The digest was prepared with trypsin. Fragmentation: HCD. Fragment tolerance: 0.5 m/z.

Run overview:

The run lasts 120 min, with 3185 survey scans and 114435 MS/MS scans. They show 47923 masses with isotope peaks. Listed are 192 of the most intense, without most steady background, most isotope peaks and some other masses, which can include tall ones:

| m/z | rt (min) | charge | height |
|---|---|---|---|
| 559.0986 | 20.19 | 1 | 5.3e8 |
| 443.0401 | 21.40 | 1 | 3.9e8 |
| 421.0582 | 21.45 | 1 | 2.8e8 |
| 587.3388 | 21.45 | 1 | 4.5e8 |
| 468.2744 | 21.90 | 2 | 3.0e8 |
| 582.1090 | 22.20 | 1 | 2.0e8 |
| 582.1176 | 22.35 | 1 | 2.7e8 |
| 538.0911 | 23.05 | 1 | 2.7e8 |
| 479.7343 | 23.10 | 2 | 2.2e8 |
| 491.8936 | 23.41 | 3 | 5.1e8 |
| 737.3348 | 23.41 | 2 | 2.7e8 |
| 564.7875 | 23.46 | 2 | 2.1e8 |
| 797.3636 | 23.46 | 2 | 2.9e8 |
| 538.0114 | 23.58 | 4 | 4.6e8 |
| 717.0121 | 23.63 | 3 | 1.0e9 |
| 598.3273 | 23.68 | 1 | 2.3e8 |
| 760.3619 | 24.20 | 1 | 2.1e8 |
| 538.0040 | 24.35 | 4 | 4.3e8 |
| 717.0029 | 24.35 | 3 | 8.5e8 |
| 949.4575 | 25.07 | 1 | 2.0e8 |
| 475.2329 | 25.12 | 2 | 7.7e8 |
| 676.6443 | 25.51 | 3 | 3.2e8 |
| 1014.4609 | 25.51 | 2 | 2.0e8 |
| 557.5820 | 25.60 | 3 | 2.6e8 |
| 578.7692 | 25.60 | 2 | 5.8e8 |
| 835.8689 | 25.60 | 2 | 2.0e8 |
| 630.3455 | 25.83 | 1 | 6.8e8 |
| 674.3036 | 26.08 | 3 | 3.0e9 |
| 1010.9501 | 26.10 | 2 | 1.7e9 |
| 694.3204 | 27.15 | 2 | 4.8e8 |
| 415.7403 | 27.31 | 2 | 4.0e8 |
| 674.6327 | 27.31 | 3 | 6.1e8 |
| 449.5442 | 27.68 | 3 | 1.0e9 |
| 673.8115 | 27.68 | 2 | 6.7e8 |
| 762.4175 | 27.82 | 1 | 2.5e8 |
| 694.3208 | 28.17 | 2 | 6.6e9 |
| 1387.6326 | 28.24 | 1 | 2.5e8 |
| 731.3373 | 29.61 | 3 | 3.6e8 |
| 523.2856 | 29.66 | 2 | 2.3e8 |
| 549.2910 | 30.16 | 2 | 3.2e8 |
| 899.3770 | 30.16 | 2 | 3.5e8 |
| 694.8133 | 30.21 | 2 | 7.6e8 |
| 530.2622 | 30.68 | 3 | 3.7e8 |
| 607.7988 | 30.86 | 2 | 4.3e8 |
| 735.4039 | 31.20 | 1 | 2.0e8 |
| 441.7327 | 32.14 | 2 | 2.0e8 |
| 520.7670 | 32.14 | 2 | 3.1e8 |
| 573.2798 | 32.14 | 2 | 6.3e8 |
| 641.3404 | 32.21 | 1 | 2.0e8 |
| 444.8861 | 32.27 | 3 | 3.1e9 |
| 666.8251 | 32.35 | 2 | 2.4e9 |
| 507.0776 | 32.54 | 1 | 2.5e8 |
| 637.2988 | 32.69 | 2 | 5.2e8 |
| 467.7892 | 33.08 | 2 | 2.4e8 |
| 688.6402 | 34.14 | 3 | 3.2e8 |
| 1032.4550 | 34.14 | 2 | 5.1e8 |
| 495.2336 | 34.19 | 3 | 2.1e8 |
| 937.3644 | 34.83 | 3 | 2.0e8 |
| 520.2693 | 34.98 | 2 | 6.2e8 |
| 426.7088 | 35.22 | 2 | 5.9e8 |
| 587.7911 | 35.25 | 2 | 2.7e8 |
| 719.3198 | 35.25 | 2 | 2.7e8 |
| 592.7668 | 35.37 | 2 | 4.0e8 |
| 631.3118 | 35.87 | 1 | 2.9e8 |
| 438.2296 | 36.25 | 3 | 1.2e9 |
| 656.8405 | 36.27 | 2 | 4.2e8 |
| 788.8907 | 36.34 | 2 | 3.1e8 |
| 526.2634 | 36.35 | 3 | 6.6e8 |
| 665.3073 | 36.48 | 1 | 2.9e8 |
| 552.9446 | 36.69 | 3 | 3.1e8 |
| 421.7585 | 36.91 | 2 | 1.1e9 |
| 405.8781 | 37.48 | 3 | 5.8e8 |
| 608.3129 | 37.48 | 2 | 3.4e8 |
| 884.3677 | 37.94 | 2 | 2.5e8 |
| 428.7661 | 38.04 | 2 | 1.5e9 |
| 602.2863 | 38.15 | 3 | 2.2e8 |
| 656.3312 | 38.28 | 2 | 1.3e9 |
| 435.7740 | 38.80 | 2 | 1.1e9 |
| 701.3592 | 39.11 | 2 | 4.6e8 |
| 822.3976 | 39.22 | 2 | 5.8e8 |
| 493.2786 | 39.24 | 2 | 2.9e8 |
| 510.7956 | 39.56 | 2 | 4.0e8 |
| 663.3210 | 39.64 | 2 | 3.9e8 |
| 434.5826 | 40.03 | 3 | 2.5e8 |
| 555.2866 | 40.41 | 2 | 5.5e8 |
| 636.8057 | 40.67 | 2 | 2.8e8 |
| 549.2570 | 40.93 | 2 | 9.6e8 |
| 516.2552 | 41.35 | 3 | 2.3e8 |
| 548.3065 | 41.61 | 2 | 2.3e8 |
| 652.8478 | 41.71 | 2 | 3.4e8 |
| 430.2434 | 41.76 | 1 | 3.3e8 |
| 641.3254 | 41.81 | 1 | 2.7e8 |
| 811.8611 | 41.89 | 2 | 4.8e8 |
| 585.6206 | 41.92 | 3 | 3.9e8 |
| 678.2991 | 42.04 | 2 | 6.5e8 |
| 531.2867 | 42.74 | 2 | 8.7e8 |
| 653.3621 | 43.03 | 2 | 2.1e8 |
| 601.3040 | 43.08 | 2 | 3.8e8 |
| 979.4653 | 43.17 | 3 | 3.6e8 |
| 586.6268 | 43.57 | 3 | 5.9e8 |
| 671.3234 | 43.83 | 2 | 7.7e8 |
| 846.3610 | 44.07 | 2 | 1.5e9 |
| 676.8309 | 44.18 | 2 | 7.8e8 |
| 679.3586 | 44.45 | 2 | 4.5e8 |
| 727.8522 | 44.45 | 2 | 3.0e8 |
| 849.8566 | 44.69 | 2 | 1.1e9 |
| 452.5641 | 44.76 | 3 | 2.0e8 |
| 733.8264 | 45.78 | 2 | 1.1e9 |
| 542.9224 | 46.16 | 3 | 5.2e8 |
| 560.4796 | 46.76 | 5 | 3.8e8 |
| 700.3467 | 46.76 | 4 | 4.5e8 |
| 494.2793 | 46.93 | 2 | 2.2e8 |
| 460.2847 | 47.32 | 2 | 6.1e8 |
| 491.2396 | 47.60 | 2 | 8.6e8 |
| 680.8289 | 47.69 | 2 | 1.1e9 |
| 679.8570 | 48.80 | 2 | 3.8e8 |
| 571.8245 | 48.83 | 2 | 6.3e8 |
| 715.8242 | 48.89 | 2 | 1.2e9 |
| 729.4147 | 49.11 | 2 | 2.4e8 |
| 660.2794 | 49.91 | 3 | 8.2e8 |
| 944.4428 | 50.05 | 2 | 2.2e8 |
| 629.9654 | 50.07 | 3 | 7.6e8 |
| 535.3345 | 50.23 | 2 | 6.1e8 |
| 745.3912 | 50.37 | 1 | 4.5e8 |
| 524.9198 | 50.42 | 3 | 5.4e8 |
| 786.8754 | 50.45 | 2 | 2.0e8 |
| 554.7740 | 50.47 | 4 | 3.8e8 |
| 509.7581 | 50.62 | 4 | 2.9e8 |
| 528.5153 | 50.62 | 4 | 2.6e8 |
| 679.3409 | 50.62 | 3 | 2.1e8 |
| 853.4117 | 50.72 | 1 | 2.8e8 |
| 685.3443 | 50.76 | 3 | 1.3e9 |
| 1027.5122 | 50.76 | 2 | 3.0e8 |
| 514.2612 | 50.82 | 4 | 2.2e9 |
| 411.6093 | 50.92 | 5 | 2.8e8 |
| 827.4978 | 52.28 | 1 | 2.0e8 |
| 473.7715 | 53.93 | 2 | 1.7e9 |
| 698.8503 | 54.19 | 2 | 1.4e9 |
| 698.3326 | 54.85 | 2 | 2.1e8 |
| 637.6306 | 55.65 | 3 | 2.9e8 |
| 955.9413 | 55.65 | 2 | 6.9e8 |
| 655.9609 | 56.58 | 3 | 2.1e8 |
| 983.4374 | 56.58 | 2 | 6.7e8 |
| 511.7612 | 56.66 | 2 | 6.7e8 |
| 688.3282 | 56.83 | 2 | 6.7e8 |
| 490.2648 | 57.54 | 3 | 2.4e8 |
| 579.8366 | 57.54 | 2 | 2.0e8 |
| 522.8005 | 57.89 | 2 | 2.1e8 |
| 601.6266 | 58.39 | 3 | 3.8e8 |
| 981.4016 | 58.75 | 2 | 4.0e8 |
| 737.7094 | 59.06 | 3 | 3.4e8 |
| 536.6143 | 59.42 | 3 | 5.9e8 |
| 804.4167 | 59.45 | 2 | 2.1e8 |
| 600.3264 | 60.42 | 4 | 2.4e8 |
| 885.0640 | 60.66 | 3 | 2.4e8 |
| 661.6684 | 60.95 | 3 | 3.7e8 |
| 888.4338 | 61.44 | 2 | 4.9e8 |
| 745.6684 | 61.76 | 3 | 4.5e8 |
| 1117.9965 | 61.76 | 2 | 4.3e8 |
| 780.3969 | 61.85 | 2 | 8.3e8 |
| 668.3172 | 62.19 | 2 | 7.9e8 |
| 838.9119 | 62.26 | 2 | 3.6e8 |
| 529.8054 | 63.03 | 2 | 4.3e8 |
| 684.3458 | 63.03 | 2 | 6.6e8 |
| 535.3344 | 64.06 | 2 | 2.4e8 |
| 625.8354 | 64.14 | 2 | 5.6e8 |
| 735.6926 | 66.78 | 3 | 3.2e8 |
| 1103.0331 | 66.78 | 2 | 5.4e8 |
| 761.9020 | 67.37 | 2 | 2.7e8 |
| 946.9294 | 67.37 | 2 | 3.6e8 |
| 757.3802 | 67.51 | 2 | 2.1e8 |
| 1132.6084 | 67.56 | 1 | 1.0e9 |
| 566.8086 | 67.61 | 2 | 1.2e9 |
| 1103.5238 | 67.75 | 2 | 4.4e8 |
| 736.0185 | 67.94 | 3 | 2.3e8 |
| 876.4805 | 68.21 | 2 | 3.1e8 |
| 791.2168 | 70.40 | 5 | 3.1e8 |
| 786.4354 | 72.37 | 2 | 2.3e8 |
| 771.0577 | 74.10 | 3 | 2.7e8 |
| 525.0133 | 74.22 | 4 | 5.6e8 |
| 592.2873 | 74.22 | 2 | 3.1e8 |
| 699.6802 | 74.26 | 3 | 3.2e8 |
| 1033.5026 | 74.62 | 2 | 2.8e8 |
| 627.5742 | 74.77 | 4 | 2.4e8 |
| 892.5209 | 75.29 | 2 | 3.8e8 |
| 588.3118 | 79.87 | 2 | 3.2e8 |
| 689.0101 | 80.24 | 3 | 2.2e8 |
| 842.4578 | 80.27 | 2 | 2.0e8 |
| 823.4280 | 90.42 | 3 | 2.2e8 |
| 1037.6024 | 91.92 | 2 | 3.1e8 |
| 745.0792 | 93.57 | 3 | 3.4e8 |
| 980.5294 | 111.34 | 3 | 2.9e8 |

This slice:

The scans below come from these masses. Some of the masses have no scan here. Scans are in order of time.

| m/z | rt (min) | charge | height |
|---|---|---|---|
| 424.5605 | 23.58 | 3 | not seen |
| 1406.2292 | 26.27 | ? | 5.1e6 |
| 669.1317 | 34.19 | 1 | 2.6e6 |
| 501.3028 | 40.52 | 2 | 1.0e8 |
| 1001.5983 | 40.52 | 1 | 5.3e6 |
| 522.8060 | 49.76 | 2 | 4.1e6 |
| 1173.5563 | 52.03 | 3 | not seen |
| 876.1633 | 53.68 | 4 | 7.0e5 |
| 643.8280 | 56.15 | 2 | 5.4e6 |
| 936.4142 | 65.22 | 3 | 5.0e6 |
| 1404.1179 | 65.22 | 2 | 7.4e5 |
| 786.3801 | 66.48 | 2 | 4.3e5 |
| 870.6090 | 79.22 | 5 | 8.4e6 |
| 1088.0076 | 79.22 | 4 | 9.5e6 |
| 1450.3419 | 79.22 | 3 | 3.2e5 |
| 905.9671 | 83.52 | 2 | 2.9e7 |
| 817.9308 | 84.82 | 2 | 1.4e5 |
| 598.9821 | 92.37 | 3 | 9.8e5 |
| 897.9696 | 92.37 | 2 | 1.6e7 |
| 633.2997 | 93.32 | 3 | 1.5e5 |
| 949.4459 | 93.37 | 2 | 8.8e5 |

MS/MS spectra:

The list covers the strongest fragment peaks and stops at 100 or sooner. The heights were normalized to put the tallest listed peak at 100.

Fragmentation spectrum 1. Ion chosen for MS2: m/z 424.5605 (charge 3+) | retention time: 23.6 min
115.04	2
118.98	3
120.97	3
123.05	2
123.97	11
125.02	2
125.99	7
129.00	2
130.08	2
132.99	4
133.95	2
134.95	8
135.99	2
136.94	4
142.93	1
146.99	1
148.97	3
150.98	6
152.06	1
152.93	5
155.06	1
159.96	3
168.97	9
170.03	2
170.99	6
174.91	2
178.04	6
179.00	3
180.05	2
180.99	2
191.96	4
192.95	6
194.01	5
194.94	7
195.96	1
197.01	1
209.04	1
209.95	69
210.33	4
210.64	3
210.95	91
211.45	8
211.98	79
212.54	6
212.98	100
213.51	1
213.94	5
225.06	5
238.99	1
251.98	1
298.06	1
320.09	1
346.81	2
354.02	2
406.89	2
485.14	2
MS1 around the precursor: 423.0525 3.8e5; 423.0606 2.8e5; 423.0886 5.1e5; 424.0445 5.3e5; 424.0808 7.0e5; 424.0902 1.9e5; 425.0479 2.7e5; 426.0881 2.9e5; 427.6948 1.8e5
Assignments: nothing assigned
Sequence: unknown

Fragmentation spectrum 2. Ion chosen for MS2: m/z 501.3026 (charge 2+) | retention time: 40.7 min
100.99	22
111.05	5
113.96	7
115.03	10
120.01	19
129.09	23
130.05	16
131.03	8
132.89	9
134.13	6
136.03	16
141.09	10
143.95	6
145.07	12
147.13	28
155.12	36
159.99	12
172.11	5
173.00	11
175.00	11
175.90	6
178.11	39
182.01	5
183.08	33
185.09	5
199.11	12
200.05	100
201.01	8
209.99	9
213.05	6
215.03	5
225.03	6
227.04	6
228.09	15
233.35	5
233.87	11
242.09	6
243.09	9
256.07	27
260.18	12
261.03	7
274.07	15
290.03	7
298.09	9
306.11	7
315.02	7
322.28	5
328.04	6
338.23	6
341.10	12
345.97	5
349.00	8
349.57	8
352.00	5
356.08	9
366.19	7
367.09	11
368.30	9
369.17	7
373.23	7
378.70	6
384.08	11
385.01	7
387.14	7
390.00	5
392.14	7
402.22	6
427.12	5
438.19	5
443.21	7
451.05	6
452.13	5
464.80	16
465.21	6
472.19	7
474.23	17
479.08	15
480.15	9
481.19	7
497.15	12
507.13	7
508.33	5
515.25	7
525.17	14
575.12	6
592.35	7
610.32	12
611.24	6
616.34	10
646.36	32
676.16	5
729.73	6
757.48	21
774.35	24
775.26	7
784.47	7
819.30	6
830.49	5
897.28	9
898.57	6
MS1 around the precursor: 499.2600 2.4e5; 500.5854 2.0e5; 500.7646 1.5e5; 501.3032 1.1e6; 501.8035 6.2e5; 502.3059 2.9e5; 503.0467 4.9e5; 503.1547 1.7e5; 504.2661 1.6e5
Assignments:
m/z 129.09: y1-H2O
m/z 147.13: y1
m/z 200.05: a2
m/z 209.99: b2-H2O
m/z 228.09: b2
m/z 243.09: y2-NH3
m/z 260.18: y2
m/z 338.23: b3-H2O
m/z 356.08: b3
m/z 373.23: y3
m/z 427.12: b4
m/z 474.23: y4
m/z 646.36: y6
m/z 757.48: y7-NH3
m/z 774.35: y7
m/z 775.26: y7 M+1
Sequence: NLQATTIIK
ID confidence: 99%

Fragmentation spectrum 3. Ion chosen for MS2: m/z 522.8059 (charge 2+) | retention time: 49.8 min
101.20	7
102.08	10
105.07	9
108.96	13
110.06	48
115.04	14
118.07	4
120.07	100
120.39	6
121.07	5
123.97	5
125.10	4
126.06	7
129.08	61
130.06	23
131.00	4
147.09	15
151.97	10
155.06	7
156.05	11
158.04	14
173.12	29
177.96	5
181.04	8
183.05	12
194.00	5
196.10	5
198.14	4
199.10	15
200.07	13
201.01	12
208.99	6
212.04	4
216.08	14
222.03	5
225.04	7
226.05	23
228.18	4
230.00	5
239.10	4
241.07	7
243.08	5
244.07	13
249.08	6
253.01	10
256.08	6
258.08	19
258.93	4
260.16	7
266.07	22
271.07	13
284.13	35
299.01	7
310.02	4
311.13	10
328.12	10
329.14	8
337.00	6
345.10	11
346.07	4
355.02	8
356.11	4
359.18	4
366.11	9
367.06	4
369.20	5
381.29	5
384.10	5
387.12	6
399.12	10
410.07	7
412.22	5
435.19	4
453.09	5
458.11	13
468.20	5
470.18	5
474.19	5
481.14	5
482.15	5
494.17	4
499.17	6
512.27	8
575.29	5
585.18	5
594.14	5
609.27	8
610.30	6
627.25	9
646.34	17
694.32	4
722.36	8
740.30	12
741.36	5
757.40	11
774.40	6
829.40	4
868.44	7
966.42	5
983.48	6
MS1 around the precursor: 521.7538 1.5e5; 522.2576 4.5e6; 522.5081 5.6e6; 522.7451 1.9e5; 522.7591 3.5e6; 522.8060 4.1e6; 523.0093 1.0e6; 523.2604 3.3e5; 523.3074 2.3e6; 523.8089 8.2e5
Assignments:
m/z 129.08: y1-H2O
m/z 147.09: y1
m/z 158.04: b1
m/z 253.01: b2-H2O
m/z 260.16: y2
m/z 271.07: b2
m/z 381.29: b3-H2O
m/z 399.12: b3
m/z 453.09: b4-NH3
m/z 470.18: b4
m/z 575.29: y5
m/z 646.34: y6
m/z 757.40: y7-NH3 or a7
m/z 774.40: y7
Sequence: [Carbamyl]-NLQATTIIK
ID confidence: 40%

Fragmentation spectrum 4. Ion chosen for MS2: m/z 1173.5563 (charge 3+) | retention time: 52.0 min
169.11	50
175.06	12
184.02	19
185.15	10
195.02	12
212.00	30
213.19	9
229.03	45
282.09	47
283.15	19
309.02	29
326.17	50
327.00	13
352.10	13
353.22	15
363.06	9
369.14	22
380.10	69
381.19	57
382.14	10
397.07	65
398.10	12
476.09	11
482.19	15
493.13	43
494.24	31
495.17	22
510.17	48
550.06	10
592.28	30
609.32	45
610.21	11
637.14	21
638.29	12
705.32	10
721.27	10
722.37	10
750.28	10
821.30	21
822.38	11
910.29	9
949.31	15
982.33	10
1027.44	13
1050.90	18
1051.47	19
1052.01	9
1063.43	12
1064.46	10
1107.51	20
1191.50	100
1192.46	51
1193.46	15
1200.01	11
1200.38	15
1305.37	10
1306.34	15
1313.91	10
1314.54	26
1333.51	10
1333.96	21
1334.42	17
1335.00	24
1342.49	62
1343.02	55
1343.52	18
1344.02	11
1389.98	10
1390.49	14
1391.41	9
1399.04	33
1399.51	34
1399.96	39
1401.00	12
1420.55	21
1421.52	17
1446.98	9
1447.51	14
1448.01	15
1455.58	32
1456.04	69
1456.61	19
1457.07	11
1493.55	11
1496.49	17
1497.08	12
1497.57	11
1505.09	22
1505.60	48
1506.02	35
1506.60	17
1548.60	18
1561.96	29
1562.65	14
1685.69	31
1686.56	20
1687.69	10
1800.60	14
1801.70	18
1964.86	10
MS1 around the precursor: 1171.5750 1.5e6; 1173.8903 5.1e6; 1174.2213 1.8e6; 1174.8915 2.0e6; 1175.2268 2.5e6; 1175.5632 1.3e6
Assignments:
m/z 175.06: y1
m/z 212.00: b2-NH3
m/z 229.03: b2
m/z 326.17: b3
m/z 369.14: a4
m/z 380.10: b4-NH3
m/z 397.07: b4
m/z 398.10: b4 M+1
m/z 482.19: a5
m/z 510.17: b5
m/z 550.06: y4
m/z 592.28: b6-NH3
m/z 609.32: b6
m/z 610.21: b6 M+1
m/z 637.14: y5
m/z 705.32: b7-NH3
m/z 722.37: b7
m/z 750.28: y6
m/z 821.30: y7
m/z 822.38: y7 M+1
m/z 949.31: y8
m/z 982.33: y17^2+
m/z 1050.90: y18^2+
m/z 1063.43: y9
m/z 1107.51: y19^2+ or b20^2+
m/z 1191.50: y11
m/z 1192.46: y11 M+1
m/z 1200.38: y21^2+
m/z 1314.54: y23^2+
m/z 1333.51: y24-H2O^2+
m/z 1342.49: y24^2+
m/z 1399.51: y25^2+
m/z 1420.55: y13
m/z 1421.52: y13 M+1
m/z 1456.04: y26^2+
m/z 1505.60: y27^2+
m/z 1548.60: y14
m/z 1561.96: y28^2+
m/z 1685.69: y15
m/z 1686.56: y15 M+1
m/z 1800.60: y16
m/z 1801.70: y16 M+1
Sequence: NNPAIVIIGNNGQIHYDHQNDGANQALSSC[Carbamidomethyl]QR
ID confidence: 99%

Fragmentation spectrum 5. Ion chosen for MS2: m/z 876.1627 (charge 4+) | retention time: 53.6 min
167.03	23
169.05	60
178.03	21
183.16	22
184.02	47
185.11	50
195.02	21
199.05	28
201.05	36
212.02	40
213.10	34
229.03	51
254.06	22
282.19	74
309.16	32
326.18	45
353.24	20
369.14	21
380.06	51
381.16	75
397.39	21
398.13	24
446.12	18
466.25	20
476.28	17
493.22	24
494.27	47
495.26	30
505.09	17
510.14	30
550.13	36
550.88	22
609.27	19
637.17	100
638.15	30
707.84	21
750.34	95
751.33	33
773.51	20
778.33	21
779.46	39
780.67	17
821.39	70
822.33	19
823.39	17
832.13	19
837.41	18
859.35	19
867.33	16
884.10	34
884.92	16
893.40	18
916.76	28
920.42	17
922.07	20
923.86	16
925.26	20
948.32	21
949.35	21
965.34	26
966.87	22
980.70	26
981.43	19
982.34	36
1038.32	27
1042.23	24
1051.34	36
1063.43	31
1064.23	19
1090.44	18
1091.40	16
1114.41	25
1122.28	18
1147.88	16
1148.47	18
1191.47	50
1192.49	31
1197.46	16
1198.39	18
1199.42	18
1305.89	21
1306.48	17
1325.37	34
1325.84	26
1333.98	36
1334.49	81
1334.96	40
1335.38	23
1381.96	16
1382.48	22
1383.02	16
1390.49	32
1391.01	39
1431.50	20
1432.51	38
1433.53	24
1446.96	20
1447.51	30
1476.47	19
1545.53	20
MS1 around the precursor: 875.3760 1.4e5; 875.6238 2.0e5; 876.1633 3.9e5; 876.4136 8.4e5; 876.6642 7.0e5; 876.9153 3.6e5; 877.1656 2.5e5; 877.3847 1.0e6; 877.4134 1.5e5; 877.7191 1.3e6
Assignments:
m/z 201.05: a2
m/z 212.02: b2-NH3
m/z 229.03: b2
m/z 326.18: b3
m/z 369.14: a4
m/z 380.06: b4-NH3
m/z 446.12: y3-NH3
m/z 493.22: b5-NH3
m/z 510.14: b5
m/z 550.13: y4
m/z 609.27: b6
m/z 637.17: y5
m/z 638.15: y5 M+1
m/z 750.34: y6
m/z 751.33: y6 M+1
m/z 821.39: y7
m/z 822.33: y7 M+1
m/z 949.35: y8
m/z 965.34: y26^3+
m/z 982.34: y17^2+
m/z 1051.34: y18^2+
m/z 1063.43: y9
m/z 1064.23: y9 M+1
m/z 1191.47: y11
m/z 1192.49: y11 M+1
m/z 1306.48: y12
m/z 1334.49: y24^2+
m/z 1391.01: y25^2+
m/z 1446.96: y26^2+
Sequence: NNPAIVIIGN[Ammonia-loss]NGQIHYDHQNDGANQALSSC[Carbamidomethyl]QR
ID confidence: 30%
Also possible: NNPAIVIIGNN[Ammonia-loss]GQIHYDHQNDGANQALSSC[Carbamidomethyl]QR, 20%; NNPAIVIIGNNGQ[Ammonia-loss]IHYDHQNDGANQALSSC[Carbamidomethyl]QR, 15%

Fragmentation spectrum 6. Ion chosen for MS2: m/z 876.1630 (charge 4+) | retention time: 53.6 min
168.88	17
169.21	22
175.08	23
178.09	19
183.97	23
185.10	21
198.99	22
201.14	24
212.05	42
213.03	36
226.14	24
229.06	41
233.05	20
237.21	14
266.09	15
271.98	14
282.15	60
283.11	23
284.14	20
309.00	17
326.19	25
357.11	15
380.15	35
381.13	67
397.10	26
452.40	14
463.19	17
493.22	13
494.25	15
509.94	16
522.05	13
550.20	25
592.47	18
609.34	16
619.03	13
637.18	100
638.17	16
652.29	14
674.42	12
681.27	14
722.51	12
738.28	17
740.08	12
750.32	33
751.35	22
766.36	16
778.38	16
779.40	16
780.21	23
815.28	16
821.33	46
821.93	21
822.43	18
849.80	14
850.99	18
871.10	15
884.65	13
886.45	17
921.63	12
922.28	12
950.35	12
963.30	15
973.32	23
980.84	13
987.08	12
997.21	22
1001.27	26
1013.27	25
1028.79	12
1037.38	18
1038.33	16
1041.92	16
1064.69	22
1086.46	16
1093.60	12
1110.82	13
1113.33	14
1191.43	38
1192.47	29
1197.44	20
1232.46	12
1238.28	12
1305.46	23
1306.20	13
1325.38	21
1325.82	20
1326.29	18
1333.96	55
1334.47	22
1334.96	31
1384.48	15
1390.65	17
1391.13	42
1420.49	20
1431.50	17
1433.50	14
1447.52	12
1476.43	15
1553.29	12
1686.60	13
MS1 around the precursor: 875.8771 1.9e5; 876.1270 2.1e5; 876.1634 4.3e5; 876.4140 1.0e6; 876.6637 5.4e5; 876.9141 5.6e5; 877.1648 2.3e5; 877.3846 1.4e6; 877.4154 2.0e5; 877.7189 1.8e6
Assignments:
m/z 175.08: y1
m/z 201.14: a2
m/z 212.05: b2-NH3
m/z 229.06: b2
m/z 326.19: b3
m/z 380.15: b4-NH3
m/z 397.10: b4
m/z 463.19: y3
m/z 493.22: b5-NH3
m/z 550.20: y4
m/z 609.34: b6
m/z 637.18: y5
m/z 638.17: y5 M+1
m/z 722.51: b7
m/z 750.32: y6
m/z 766.36: y14^2+
m/z 778.38: b15^2+
m/z 821.33: y7
m/z 1191.43: y11 or y21^2+
m/z 1333.96: y24^2+
m/z 1390.65: y25^2+
m/z 1420.49: y13
m/z 1553.29: y28^2+
Sequence: NNPAIVIIGNNGQIHYDHQ[Ammonia-loss]NDGANQALSSC[Carbamidomethyl]QR
ID confidence: 15%
Also possible: NNPAIVIIGN[Ammonia-loss]NGQIHYDHQNDGANQALSSC[Carbamidomethyl]QR, 15%; NNPAIVIIGNN[Ammonia-loss]GQIHYDHQNDGANQALSSC[Carbamidomethyl]QR, 15%; NNPAIVIIGNNGQ[Ammonia-loss]IHYDHQNDGANQALSSC[Carbamidomethyl]QR, 10%

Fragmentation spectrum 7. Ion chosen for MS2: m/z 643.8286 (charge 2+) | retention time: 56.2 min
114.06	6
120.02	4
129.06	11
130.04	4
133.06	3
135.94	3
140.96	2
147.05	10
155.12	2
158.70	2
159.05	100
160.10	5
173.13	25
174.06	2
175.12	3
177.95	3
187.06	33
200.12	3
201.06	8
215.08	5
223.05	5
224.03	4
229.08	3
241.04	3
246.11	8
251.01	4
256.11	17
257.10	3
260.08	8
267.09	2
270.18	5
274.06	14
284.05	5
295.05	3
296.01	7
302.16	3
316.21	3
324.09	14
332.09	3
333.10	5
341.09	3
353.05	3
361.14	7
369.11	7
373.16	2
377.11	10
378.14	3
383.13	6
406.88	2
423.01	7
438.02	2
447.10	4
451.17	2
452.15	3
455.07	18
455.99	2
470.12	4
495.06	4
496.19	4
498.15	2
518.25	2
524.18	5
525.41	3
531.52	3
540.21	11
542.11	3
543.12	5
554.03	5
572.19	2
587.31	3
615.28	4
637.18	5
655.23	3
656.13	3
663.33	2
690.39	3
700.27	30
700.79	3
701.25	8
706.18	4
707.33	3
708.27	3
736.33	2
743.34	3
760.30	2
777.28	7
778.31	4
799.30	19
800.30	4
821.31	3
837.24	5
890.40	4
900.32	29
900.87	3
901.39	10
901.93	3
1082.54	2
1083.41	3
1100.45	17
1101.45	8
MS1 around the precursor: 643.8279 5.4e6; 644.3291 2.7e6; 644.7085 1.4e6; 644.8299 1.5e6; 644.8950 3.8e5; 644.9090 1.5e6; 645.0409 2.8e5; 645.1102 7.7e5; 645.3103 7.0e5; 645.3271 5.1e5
Assignments:
m/z 129.06: y1-H2O
m/z 135.94: immonium Y
m/z 147.05: y1
m/z 159.05: a2
m/z 187.06: b2
m/z 229.08: y2-NH3
m/z 256.11: b3-H2O
m/z 274.06: b3
m/z 369.11: b4-H2O
m/z 377.11: y3
m/z 378.14: y3 M+1
m/z 470.12: b5-H2O
m/z 540.21: y4
m/z 587.31: b6
m/z 700.27: y5
m/z 799.30: y6
m/z 800.30: y6 M+1
m/z 900.32: y7
m/z 1082.54: y9-H2O
m/z 1083.41: y9-NH3
m/z 1100.45: y9
m/z 1101.45: y9 M+1
Sequence: SVSLTVC[Carbamidomethyl]YMVK
ID confidence: 99%

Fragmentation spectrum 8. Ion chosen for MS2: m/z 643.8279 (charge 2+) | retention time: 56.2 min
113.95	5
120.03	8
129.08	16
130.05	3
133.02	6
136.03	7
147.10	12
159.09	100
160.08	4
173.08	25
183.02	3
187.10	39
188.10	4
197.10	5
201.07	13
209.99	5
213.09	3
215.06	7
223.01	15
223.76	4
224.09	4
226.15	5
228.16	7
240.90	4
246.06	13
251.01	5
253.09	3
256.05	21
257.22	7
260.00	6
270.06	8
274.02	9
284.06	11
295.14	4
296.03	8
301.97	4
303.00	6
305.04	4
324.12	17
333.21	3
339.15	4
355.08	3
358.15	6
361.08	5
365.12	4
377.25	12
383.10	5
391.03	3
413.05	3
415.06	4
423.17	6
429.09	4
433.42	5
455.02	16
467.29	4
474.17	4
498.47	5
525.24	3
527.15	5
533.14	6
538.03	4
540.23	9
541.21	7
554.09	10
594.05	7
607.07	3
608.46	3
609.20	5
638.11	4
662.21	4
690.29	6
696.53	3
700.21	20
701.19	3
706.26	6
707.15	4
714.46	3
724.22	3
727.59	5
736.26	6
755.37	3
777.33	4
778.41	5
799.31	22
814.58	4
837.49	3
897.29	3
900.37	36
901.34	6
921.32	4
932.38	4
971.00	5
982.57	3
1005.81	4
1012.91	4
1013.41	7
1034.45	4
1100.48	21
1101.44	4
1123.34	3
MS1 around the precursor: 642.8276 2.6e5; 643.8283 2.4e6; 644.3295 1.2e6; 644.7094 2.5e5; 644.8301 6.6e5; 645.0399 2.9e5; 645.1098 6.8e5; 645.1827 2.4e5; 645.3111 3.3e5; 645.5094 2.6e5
Same precursor as scan 7 and at about the same time. The peaks in common include that scan's b3, y1, y3, y4, y5, y6, y7 and y9.
Assignments:
m/z 129.08: y1-H2O
m/z 136.03: immonium Y
m/z 147.10: y1
m/z 159.09: a2
m/z 187.10: b2
m/z 228.16: y2-H2O
m/z 246.06: a3 or y2
m/z 256.05: b3-H2O
m/z 274.02: b3
m/z 377.25: y3
m/z 540.23: y4
m/z 700.21: y5
m/z 701.19: y5 M+1
m/z 799.31: y6
m/z 900.37: y7
m/z 901.34: y7 M+1
m/z 1100.48: y9
m/z 1101.44: y9 M+1
Sequence: SVSLTVC[Carbamidomethyl]YMVK
ID confidence: 99%

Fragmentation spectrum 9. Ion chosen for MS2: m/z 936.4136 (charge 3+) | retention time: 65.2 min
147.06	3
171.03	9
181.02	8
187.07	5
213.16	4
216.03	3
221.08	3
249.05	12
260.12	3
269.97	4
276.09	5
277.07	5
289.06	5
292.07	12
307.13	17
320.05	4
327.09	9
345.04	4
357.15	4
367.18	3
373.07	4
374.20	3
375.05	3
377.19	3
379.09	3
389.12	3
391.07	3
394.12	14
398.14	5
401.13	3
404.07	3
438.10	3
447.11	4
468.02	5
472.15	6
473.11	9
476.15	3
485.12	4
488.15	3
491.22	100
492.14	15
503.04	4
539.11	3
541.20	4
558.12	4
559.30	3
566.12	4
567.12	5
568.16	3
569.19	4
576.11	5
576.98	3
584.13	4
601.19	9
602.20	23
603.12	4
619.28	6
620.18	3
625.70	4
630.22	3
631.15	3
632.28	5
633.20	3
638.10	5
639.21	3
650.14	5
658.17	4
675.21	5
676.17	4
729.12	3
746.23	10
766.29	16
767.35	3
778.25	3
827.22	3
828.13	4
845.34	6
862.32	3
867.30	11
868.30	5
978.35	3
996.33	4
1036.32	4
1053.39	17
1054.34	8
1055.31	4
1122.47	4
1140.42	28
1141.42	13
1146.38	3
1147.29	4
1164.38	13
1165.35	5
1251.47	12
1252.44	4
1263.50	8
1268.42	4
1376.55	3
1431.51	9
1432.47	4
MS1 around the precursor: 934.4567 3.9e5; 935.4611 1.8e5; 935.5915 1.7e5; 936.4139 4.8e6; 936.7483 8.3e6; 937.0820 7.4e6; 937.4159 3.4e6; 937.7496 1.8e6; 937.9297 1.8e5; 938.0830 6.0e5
Assignments:
m/z 147.06: y1
m/z 171.03: b2
m/z 289.06: y2-H2O
m/z 307.13: y2
m/z 357.15: b4
m/z 394.12: y3
m/z 472.15: b5
m/z 473.11: y4-H2O
m/z 491.22: y4
m/z 492.14: y4 M+1
m/z 569.19: b6-NH3
m/z 601.19: y5-H2O
m/z 602.20: y5-NH3
m/z 603.12: y5-NH3 M+1
m/z 619.28: y5
m/z 620.18: y5 M+1
m/z 746.23: b7
m/z 766.29: y6
m/z 767.35: y6 M+1
m/z 845.34: b8
m/z 867.30: y7
m/z 868.30: y7 M+1
m/z 978.35: y8-H2O
m/z 996.33: y8
m/z 1053.39: y9
m/z 1054.34: y9 M+1
m/z 1122.47: y10-H2O
m/z 1140.42: y10
m/z 1141.42: y10 M+1
m/z 1146.38: b11-H2O
m/z 1164.38: b11
m/z 1165.35: b11 M+1
m/z 1251.47: y11-NH3 or b23^2+
m/z 1263.50: b12
m/z 1268.42: y11
m/z 1376.55: b13
m/z 1431.51: y12
m/z 1432.47: y12 M+1
Sequence: AVEGDNC[Carbamidomethyl]VFDGVIYQSGETFQPSC[Carbamidomethyl]K
ID confidence: 99%

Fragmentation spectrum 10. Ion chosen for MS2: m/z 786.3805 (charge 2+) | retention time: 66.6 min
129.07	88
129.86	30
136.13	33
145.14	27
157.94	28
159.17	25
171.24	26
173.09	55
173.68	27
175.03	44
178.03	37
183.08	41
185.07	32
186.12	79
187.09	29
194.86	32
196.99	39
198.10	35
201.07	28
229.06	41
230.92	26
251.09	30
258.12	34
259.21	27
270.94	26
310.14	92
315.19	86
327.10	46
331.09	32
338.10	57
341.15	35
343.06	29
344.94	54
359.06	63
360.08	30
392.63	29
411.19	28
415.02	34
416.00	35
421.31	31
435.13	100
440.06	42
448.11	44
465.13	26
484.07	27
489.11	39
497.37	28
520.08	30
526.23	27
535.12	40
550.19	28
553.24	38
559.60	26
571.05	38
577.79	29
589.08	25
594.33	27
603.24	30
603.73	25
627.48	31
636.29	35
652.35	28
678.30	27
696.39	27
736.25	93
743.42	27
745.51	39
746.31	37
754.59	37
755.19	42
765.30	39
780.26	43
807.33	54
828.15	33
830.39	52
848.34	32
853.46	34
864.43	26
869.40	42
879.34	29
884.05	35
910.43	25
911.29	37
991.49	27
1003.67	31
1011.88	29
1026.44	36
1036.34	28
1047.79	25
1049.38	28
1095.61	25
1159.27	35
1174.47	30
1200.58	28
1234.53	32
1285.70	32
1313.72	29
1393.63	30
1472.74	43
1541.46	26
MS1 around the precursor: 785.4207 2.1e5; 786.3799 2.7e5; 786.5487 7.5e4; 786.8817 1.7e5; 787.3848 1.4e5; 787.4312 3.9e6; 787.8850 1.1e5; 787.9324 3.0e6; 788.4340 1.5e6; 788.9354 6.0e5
Assignments:
m/z 136.13: immonium Y
m/z 157.94: y1-NH3
m/z 175.03: y1 or b1
m/z 310.14: a2
m/z 338.10: b2
m/z 435.13: y3
m/z 550.19: y4
m/z 652.35: b5
m/z 736.25: y6
m/z 765.30: b6
m/z 807.33: y7
m/z 1049.38: y9
m/z 1234.53: y11
Sequence: [Carbamyl]-MYNAELASVDFLR
ID confidence: 35%

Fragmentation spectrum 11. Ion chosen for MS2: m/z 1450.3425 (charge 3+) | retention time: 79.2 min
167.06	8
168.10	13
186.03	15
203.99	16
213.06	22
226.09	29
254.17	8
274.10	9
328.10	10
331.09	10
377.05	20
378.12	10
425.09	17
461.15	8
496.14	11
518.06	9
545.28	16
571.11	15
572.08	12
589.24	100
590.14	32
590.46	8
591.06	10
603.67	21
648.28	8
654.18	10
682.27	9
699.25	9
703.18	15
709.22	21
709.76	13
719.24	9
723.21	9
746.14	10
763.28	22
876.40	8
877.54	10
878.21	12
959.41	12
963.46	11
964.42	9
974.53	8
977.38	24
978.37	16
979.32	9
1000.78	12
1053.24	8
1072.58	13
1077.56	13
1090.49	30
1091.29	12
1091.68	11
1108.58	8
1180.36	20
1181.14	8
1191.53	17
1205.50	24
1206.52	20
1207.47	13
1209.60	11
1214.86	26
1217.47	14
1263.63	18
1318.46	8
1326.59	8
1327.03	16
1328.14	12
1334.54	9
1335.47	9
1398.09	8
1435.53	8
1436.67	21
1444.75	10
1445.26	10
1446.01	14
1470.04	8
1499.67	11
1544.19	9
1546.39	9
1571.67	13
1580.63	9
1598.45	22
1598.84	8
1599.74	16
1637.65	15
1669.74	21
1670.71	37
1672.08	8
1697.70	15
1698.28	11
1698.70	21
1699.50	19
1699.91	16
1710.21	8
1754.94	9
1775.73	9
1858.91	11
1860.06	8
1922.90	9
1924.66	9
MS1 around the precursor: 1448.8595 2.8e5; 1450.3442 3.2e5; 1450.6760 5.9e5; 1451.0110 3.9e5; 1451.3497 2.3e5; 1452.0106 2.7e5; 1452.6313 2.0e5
Assignments:
m/z 226.09: a2
m/z 254.17: b2
m/z 377.05: y3
m/z 589.24: y5
m/z 590.14: y5 M+1
m/z 648.28: b5
m/z 763.28: b6
m/z 876.40: b7
m/z 959.41: b8-H2O
m/z 963.46: y8
m/z 977.38: b8
m/z 978.37: b8 M+1
m/z 1090.49: b9
m/z 1091.29: b9 M+1
m/z 1191.53: y10
m/z 1205.50: b10
m/z 1206.52: b10 M+1
m/z 1327.03: y23^2+
m/z 1334.54: b11
m/z 1335.47: b11 M+1
m/z 1435.53: b12
m/z 1544.19: b26^2+
m/z 1580.63: b13-H2O
m/z 1637.65: b28^2+
m/z 1669.74: a14
m/z 1697.70: b14
m/z 1922.90: b16
Sequence: RPC[Carbamidomethyl]FSDLTLDETYVPKPFDGESFTFHADIC[Carbamidomethyl]TLPDTEK
ID confidence: 99%

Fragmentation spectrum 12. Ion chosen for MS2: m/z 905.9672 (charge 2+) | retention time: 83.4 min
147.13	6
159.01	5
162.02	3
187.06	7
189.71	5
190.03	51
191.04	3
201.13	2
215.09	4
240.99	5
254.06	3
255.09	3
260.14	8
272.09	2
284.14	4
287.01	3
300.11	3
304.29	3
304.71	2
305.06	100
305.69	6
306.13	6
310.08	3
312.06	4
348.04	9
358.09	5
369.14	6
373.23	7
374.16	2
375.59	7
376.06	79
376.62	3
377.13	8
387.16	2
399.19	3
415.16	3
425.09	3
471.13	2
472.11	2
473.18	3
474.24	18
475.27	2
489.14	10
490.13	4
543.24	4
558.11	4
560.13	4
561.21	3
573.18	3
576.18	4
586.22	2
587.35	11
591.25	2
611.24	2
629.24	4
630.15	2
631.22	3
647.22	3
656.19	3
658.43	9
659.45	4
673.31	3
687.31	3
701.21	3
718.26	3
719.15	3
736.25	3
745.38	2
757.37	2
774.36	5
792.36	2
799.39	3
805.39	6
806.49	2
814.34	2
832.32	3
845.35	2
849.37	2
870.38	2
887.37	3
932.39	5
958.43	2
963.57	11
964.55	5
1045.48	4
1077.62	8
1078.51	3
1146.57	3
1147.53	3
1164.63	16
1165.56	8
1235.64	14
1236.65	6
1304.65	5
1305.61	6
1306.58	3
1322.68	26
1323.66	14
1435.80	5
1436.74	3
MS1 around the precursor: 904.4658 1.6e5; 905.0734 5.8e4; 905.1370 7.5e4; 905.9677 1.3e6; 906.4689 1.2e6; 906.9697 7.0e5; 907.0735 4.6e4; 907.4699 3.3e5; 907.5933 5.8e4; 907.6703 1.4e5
Assignments:
m/z 147.13: y1
m/z 162.02: a1
m/z 190.03: b1
m/z 260.14: y2
m/z 287.01: b2-H2O
m/z 305.06: b2
m/z 348.04: a3
m/z 358.09: b3-H2O
m/z 373.23: y3
m/z 374.16: y3 M+1
m/z 376.06: b3
m/z 471.13: b4-H2O
m/z 474.24: y4
m/z 475.27: y4 M+1
m/z 489.14: b4
m/z 490.13: b4 M+1
m/z 558.11: b5-H2O
m/z 576.18: b5
m/z 587.35: y5
m/z 629.24: b6-H2O
m/z 647.22: b6
m/z 658.43: y6
m/z 659.45: y6 M+1
m/z 805.39: y7
m/z 806.49: y7 M+1
m/z 887.37: b9-H2O
m/z 963.57: y9
m/z 964.55: y9 M+1
m/z 1077.62: y10
m/z 1078.51: y10 M+1
m/z 1146.57: y11-H2O
m/z 1164.63: y11
m/z 1165.56: y11 M+1
m/z 1235.64: y12
m/z 1236.65: y12 M+1
m/z 1304.65: y13-H2O
m/z 1305.61: y13-NH3
m/z 1306.58: y13-NH3 M+1
m/z 1322.68: y13
m/z 1323.66: y13 M+1
m/z 1435.80: y14
m/z 1436.74: y14 M+1
Sequence: [Acetyl]-M[Oxidation]DALSASNGTFALTLLK
ID confidence: 80%
Also possible: MDELSASNGTFALTLLK, 15%

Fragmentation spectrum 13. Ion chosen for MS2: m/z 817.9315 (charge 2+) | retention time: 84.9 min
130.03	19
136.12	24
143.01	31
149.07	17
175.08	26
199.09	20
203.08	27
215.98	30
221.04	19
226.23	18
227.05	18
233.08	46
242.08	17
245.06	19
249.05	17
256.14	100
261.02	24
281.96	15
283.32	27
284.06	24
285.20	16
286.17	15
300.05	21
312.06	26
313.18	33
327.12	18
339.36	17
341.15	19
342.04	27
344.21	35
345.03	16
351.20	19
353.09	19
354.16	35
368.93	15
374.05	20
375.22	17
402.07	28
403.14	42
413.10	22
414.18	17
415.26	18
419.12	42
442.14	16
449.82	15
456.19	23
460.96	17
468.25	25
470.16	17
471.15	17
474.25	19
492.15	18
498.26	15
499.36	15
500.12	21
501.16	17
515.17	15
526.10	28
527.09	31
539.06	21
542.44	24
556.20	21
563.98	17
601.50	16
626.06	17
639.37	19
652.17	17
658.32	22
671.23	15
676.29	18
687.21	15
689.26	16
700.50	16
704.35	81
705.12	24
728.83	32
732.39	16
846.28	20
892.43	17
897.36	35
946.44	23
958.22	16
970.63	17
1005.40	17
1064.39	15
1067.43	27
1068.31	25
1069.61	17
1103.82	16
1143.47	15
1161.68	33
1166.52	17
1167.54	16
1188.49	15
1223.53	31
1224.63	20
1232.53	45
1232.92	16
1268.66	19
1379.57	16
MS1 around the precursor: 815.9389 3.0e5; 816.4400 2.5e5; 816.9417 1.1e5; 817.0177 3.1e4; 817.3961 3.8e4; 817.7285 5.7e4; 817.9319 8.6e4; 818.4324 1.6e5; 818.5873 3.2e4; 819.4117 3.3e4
Assignments:
m/z 143.01: b1
m/z 175.08: y1
m/z 256.14: b2
m/z 403.14: b3
m/z 419.12: y3
m/z 456.19: b4-H2O
m/z 474.25: b4
m/z 671.23: b6-H2O
m/z 689.26: b6
m/z 704.35: y6
m/z 946.44: y8
m/z 1161.68: y10
m/z 1232.53: y11
m/z 1379.57: y12
Sequence: [Carbamyl]-VLFASQEIPTSPFR
ID confidence: 90%

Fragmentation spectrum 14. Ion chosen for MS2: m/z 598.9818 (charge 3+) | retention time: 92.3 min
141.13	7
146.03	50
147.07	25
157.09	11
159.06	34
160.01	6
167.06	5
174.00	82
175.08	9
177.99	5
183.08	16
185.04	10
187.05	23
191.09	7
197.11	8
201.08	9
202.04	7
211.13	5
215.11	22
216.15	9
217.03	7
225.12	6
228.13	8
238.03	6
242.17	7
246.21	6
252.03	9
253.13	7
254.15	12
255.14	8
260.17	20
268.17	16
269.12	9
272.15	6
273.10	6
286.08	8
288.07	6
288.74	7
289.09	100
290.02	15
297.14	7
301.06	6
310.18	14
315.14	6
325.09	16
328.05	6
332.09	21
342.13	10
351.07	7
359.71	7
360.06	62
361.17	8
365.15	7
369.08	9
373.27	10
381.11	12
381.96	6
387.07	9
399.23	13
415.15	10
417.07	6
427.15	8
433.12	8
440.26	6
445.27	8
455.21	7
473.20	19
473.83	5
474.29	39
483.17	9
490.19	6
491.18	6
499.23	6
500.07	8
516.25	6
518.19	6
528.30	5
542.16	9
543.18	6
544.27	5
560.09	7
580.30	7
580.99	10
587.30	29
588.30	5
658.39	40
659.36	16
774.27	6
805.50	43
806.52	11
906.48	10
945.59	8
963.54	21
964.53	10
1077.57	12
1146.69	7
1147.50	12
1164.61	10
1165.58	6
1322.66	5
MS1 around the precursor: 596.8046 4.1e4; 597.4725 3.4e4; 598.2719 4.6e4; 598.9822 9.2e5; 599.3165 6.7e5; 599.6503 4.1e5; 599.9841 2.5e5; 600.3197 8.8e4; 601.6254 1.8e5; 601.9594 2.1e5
Assignments:
m/z 146.03: a1
m/z 147.07: y1
m/z 174.00: b1
m/z 187.05: y3^2+
m/z 242.17: y2-H2O
m/z 260.17: y2
m/z 289.09: b2
m/z 332.09: a3
m/z 342.13: b3-H2O
m/z 360.06: b3
m/z 361.17: b3 M+1
m/z 373.27: y3
m/z 455.21: b4-H2O
m/z 473.20: b4
m/z 474.29: y4
m/z 542.16: b5-H2O
m/z 587.30: y5
m/z 588.30: y5 M+1
m/z 658.39: y6
m/z 659.36: y6 M+1
m/z 805.50: y7
m/z 806.52: y7 M+1
m/z 906.48: y8
m/z 963.54: y9
m/z 964.53: y9 M+1
m/z 1077.57: y10
m/z 1164.61: y11
m/z 1165.58: y11 M+1
m/z 1322.66: y13
Sequence: [Acetyl]-MDALSASNGTFALTLLK
ID confidence: 99%

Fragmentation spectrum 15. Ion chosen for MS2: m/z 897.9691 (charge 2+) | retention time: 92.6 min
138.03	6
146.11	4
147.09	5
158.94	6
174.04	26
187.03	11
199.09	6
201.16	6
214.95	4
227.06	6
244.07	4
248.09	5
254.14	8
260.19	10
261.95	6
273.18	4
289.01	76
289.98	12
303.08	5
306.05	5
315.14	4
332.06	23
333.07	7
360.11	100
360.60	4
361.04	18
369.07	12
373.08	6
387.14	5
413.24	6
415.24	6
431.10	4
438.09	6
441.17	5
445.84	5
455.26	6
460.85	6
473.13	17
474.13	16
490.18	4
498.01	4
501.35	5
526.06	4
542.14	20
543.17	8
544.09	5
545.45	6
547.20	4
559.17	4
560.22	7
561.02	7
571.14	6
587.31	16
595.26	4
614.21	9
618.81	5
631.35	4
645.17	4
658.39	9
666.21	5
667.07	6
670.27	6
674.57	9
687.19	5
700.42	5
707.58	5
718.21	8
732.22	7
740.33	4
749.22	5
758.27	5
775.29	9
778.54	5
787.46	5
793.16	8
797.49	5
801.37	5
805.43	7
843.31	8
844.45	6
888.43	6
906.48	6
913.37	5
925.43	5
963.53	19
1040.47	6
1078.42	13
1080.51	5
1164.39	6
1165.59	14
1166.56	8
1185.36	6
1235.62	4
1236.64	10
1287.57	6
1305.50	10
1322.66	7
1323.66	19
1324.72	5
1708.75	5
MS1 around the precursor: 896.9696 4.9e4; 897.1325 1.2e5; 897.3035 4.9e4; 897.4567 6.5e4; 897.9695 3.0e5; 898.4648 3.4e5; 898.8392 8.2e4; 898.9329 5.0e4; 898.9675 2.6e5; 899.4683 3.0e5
The same neutral mass as scan 14, in a different charge state and at about the same time. Recurring here: scan 14's y2, y3, y5, y6, y7, y8, y9 and y13.
Assignments:
m/z 146.11: a1
m/z 147.09: y1
m/z 174.04: b1
m/z 260.19: y2
m/z 289.01: b2
m/z 332.06: a3
m/z 360.11: b3
m/z 373.08: y3
m/z 455.26: b4-H2O
m/z 473.13: b4
m/z 542.14: b5-H2O
m/z 560.22: b5
m/z 587.31: y5
m/z 614.21: b6-NH3
m/z 631.35: b6
m/z 658.39: y6
m/z 718.21: b7
m/z 787.46: y7-H2O
m/z 805.43: y7
m/z 888.43: y8-H2O
m/z 906.48: y8
m/z 963.53: y9
m/z 1235.62: y12
m/z 1322.66: y13
Sequence: [Acetyl]-MDALSASNGTFALTLLK
ID confidence: 99%

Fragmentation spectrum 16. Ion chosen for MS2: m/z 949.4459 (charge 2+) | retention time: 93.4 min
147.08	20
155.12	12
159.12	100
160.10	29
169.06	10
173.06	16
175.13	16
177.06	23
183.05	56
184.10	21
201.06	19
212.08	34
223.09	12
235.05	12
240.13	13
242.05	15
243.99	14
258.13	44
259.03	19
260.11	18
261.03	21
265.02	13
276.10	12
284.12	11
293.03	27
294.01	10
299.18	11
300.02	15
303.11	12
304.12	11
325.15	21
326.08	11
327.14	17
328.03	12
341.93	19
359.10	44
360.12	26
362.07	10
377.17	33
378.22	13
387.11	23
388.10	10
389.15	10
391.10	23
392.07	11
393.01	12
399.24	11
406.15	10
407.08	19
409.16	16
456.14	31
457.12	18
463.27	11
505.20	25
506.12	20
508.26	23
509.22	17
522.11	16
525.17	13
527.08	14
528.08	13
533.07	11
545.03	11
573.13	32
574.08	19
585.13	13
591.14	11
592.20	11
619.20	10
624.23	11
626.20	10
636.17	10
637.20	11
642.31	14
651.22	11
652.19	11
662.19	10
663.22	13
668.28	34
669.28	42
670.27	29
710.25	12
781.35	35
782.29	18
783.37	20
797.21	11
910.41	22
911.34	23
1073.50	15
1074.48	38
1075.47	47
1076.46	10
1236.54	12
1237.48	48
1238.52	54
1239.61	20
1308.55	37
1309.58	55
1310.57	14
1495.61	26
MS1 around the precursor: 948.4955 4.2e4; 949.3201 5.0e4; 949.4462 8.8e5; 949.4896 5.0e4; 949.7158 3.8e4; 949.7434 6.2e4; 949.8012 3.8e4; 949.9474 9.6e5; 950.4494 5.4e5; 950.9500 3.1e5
Assignments:
m/z 147.08: y1
m/z 159.12: immonium W
m/z 173.06: a2
m/z 183.05: b2-H2O
m/z 201.06: b2
m/z 240.13: b3-H2O
m/z 242.05: y2-H2O
m/z 258.13: b3
m/z 377.17: a4
m/z 387.11: b4-H2O
m/z 389.15: y3-H2O
m/z 407.08: y3
m/z 456.14: y7^2+
m/z 508.26: y4
m/z 573.13: b5-H2O
m/z 591.14: b5
m/z 662.19: b6
m/z 668.28: y5
m/z 781.35: y6
m/z 782.29: y6 M+1
m/z 910.41: y7
m/z 1073.50: y8
m/z 1236.54: y9
Sequence: EAGFWAYYEIC[Carbamidomethyl]TFLK
ID confidence: 99%

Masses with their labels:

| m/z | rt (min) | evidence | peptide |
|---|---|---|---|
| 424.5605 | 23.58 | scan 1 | unknown |
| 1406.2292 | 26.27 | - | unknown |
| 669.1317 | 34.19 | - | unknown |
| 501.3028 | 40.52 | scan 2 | NLQATTIIK |
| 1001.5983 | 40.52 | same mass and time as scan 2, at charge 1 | NLQATTIIK |
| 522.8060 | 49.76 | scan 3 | [Carbamyl]-NLQATTIIK (only a guess) |
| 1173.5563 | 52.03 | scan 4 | NNPAIVIIGNNGQIHYDHQNDGANQALSSC[Carbamidomethyl]QR |
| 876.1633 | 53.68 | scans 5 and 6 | NNPAIVIIGN[Ammonia-loss]NGQIHYDHQNDGANQALSSC[Carbamidomethyl]QR (only a guess) |
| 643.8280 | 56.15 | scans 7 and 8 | SVSLTVC[Carbamidomethyl]YMVK |
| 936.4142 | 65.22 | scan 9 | AVEGDNC[Carbamidomethyl]VFDGVIYQSGETFQPSC[Carbamidomethyl]K |
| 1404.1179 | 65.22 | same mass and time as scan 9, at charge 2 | AVEGDNC[Carbamidomethyl]VFDGVIYQSGETFQPSC[Carbamidomethyl]K |
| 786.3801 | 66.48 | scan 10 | [Carbamyl]-MYNAELASVDFLR (only a guess) |
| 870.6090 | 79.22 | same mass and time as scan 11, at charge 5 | RPC[Carbamidomethyl]FSDLTLDETYVPKPFDGESFTFHADIC[Carbamidomethyl]TLPDTEK |
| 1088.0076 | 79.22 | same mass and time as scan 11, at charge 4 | RPC[Carbamidomethyl]FSDLTLDETYVPKPFDGESFTFHADIC[Carbamidomethyl]TLPDTEK |
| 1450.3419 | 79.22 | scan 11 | RPC[Carbamidomethyl]FSDLTLDETYVPKPFDGESFTFHADIC[Carbamidomethyl]TLPDTEK |
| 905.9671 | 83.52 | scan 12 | [Acetyl]-M[Oxidation]DALSASNGTFALTLLK (uncertain) |
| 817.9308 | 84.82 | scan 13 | [Carbamyl]-VLFASQEIPTSPFR |
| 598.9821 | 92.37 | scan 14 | [Acetyl]-MDALSASNGTFALTLLK |
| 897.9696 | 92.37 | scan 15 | [Acetyl]-MDALSASNGTFALTLLK |
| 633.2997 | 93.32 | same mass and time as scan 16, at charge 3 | EAGFWAYYEIC[Carbamidomethyl]TFLK |
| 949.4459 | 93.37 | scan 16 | EAGFWAYYEIC[Carbamidomethyl]TFLK |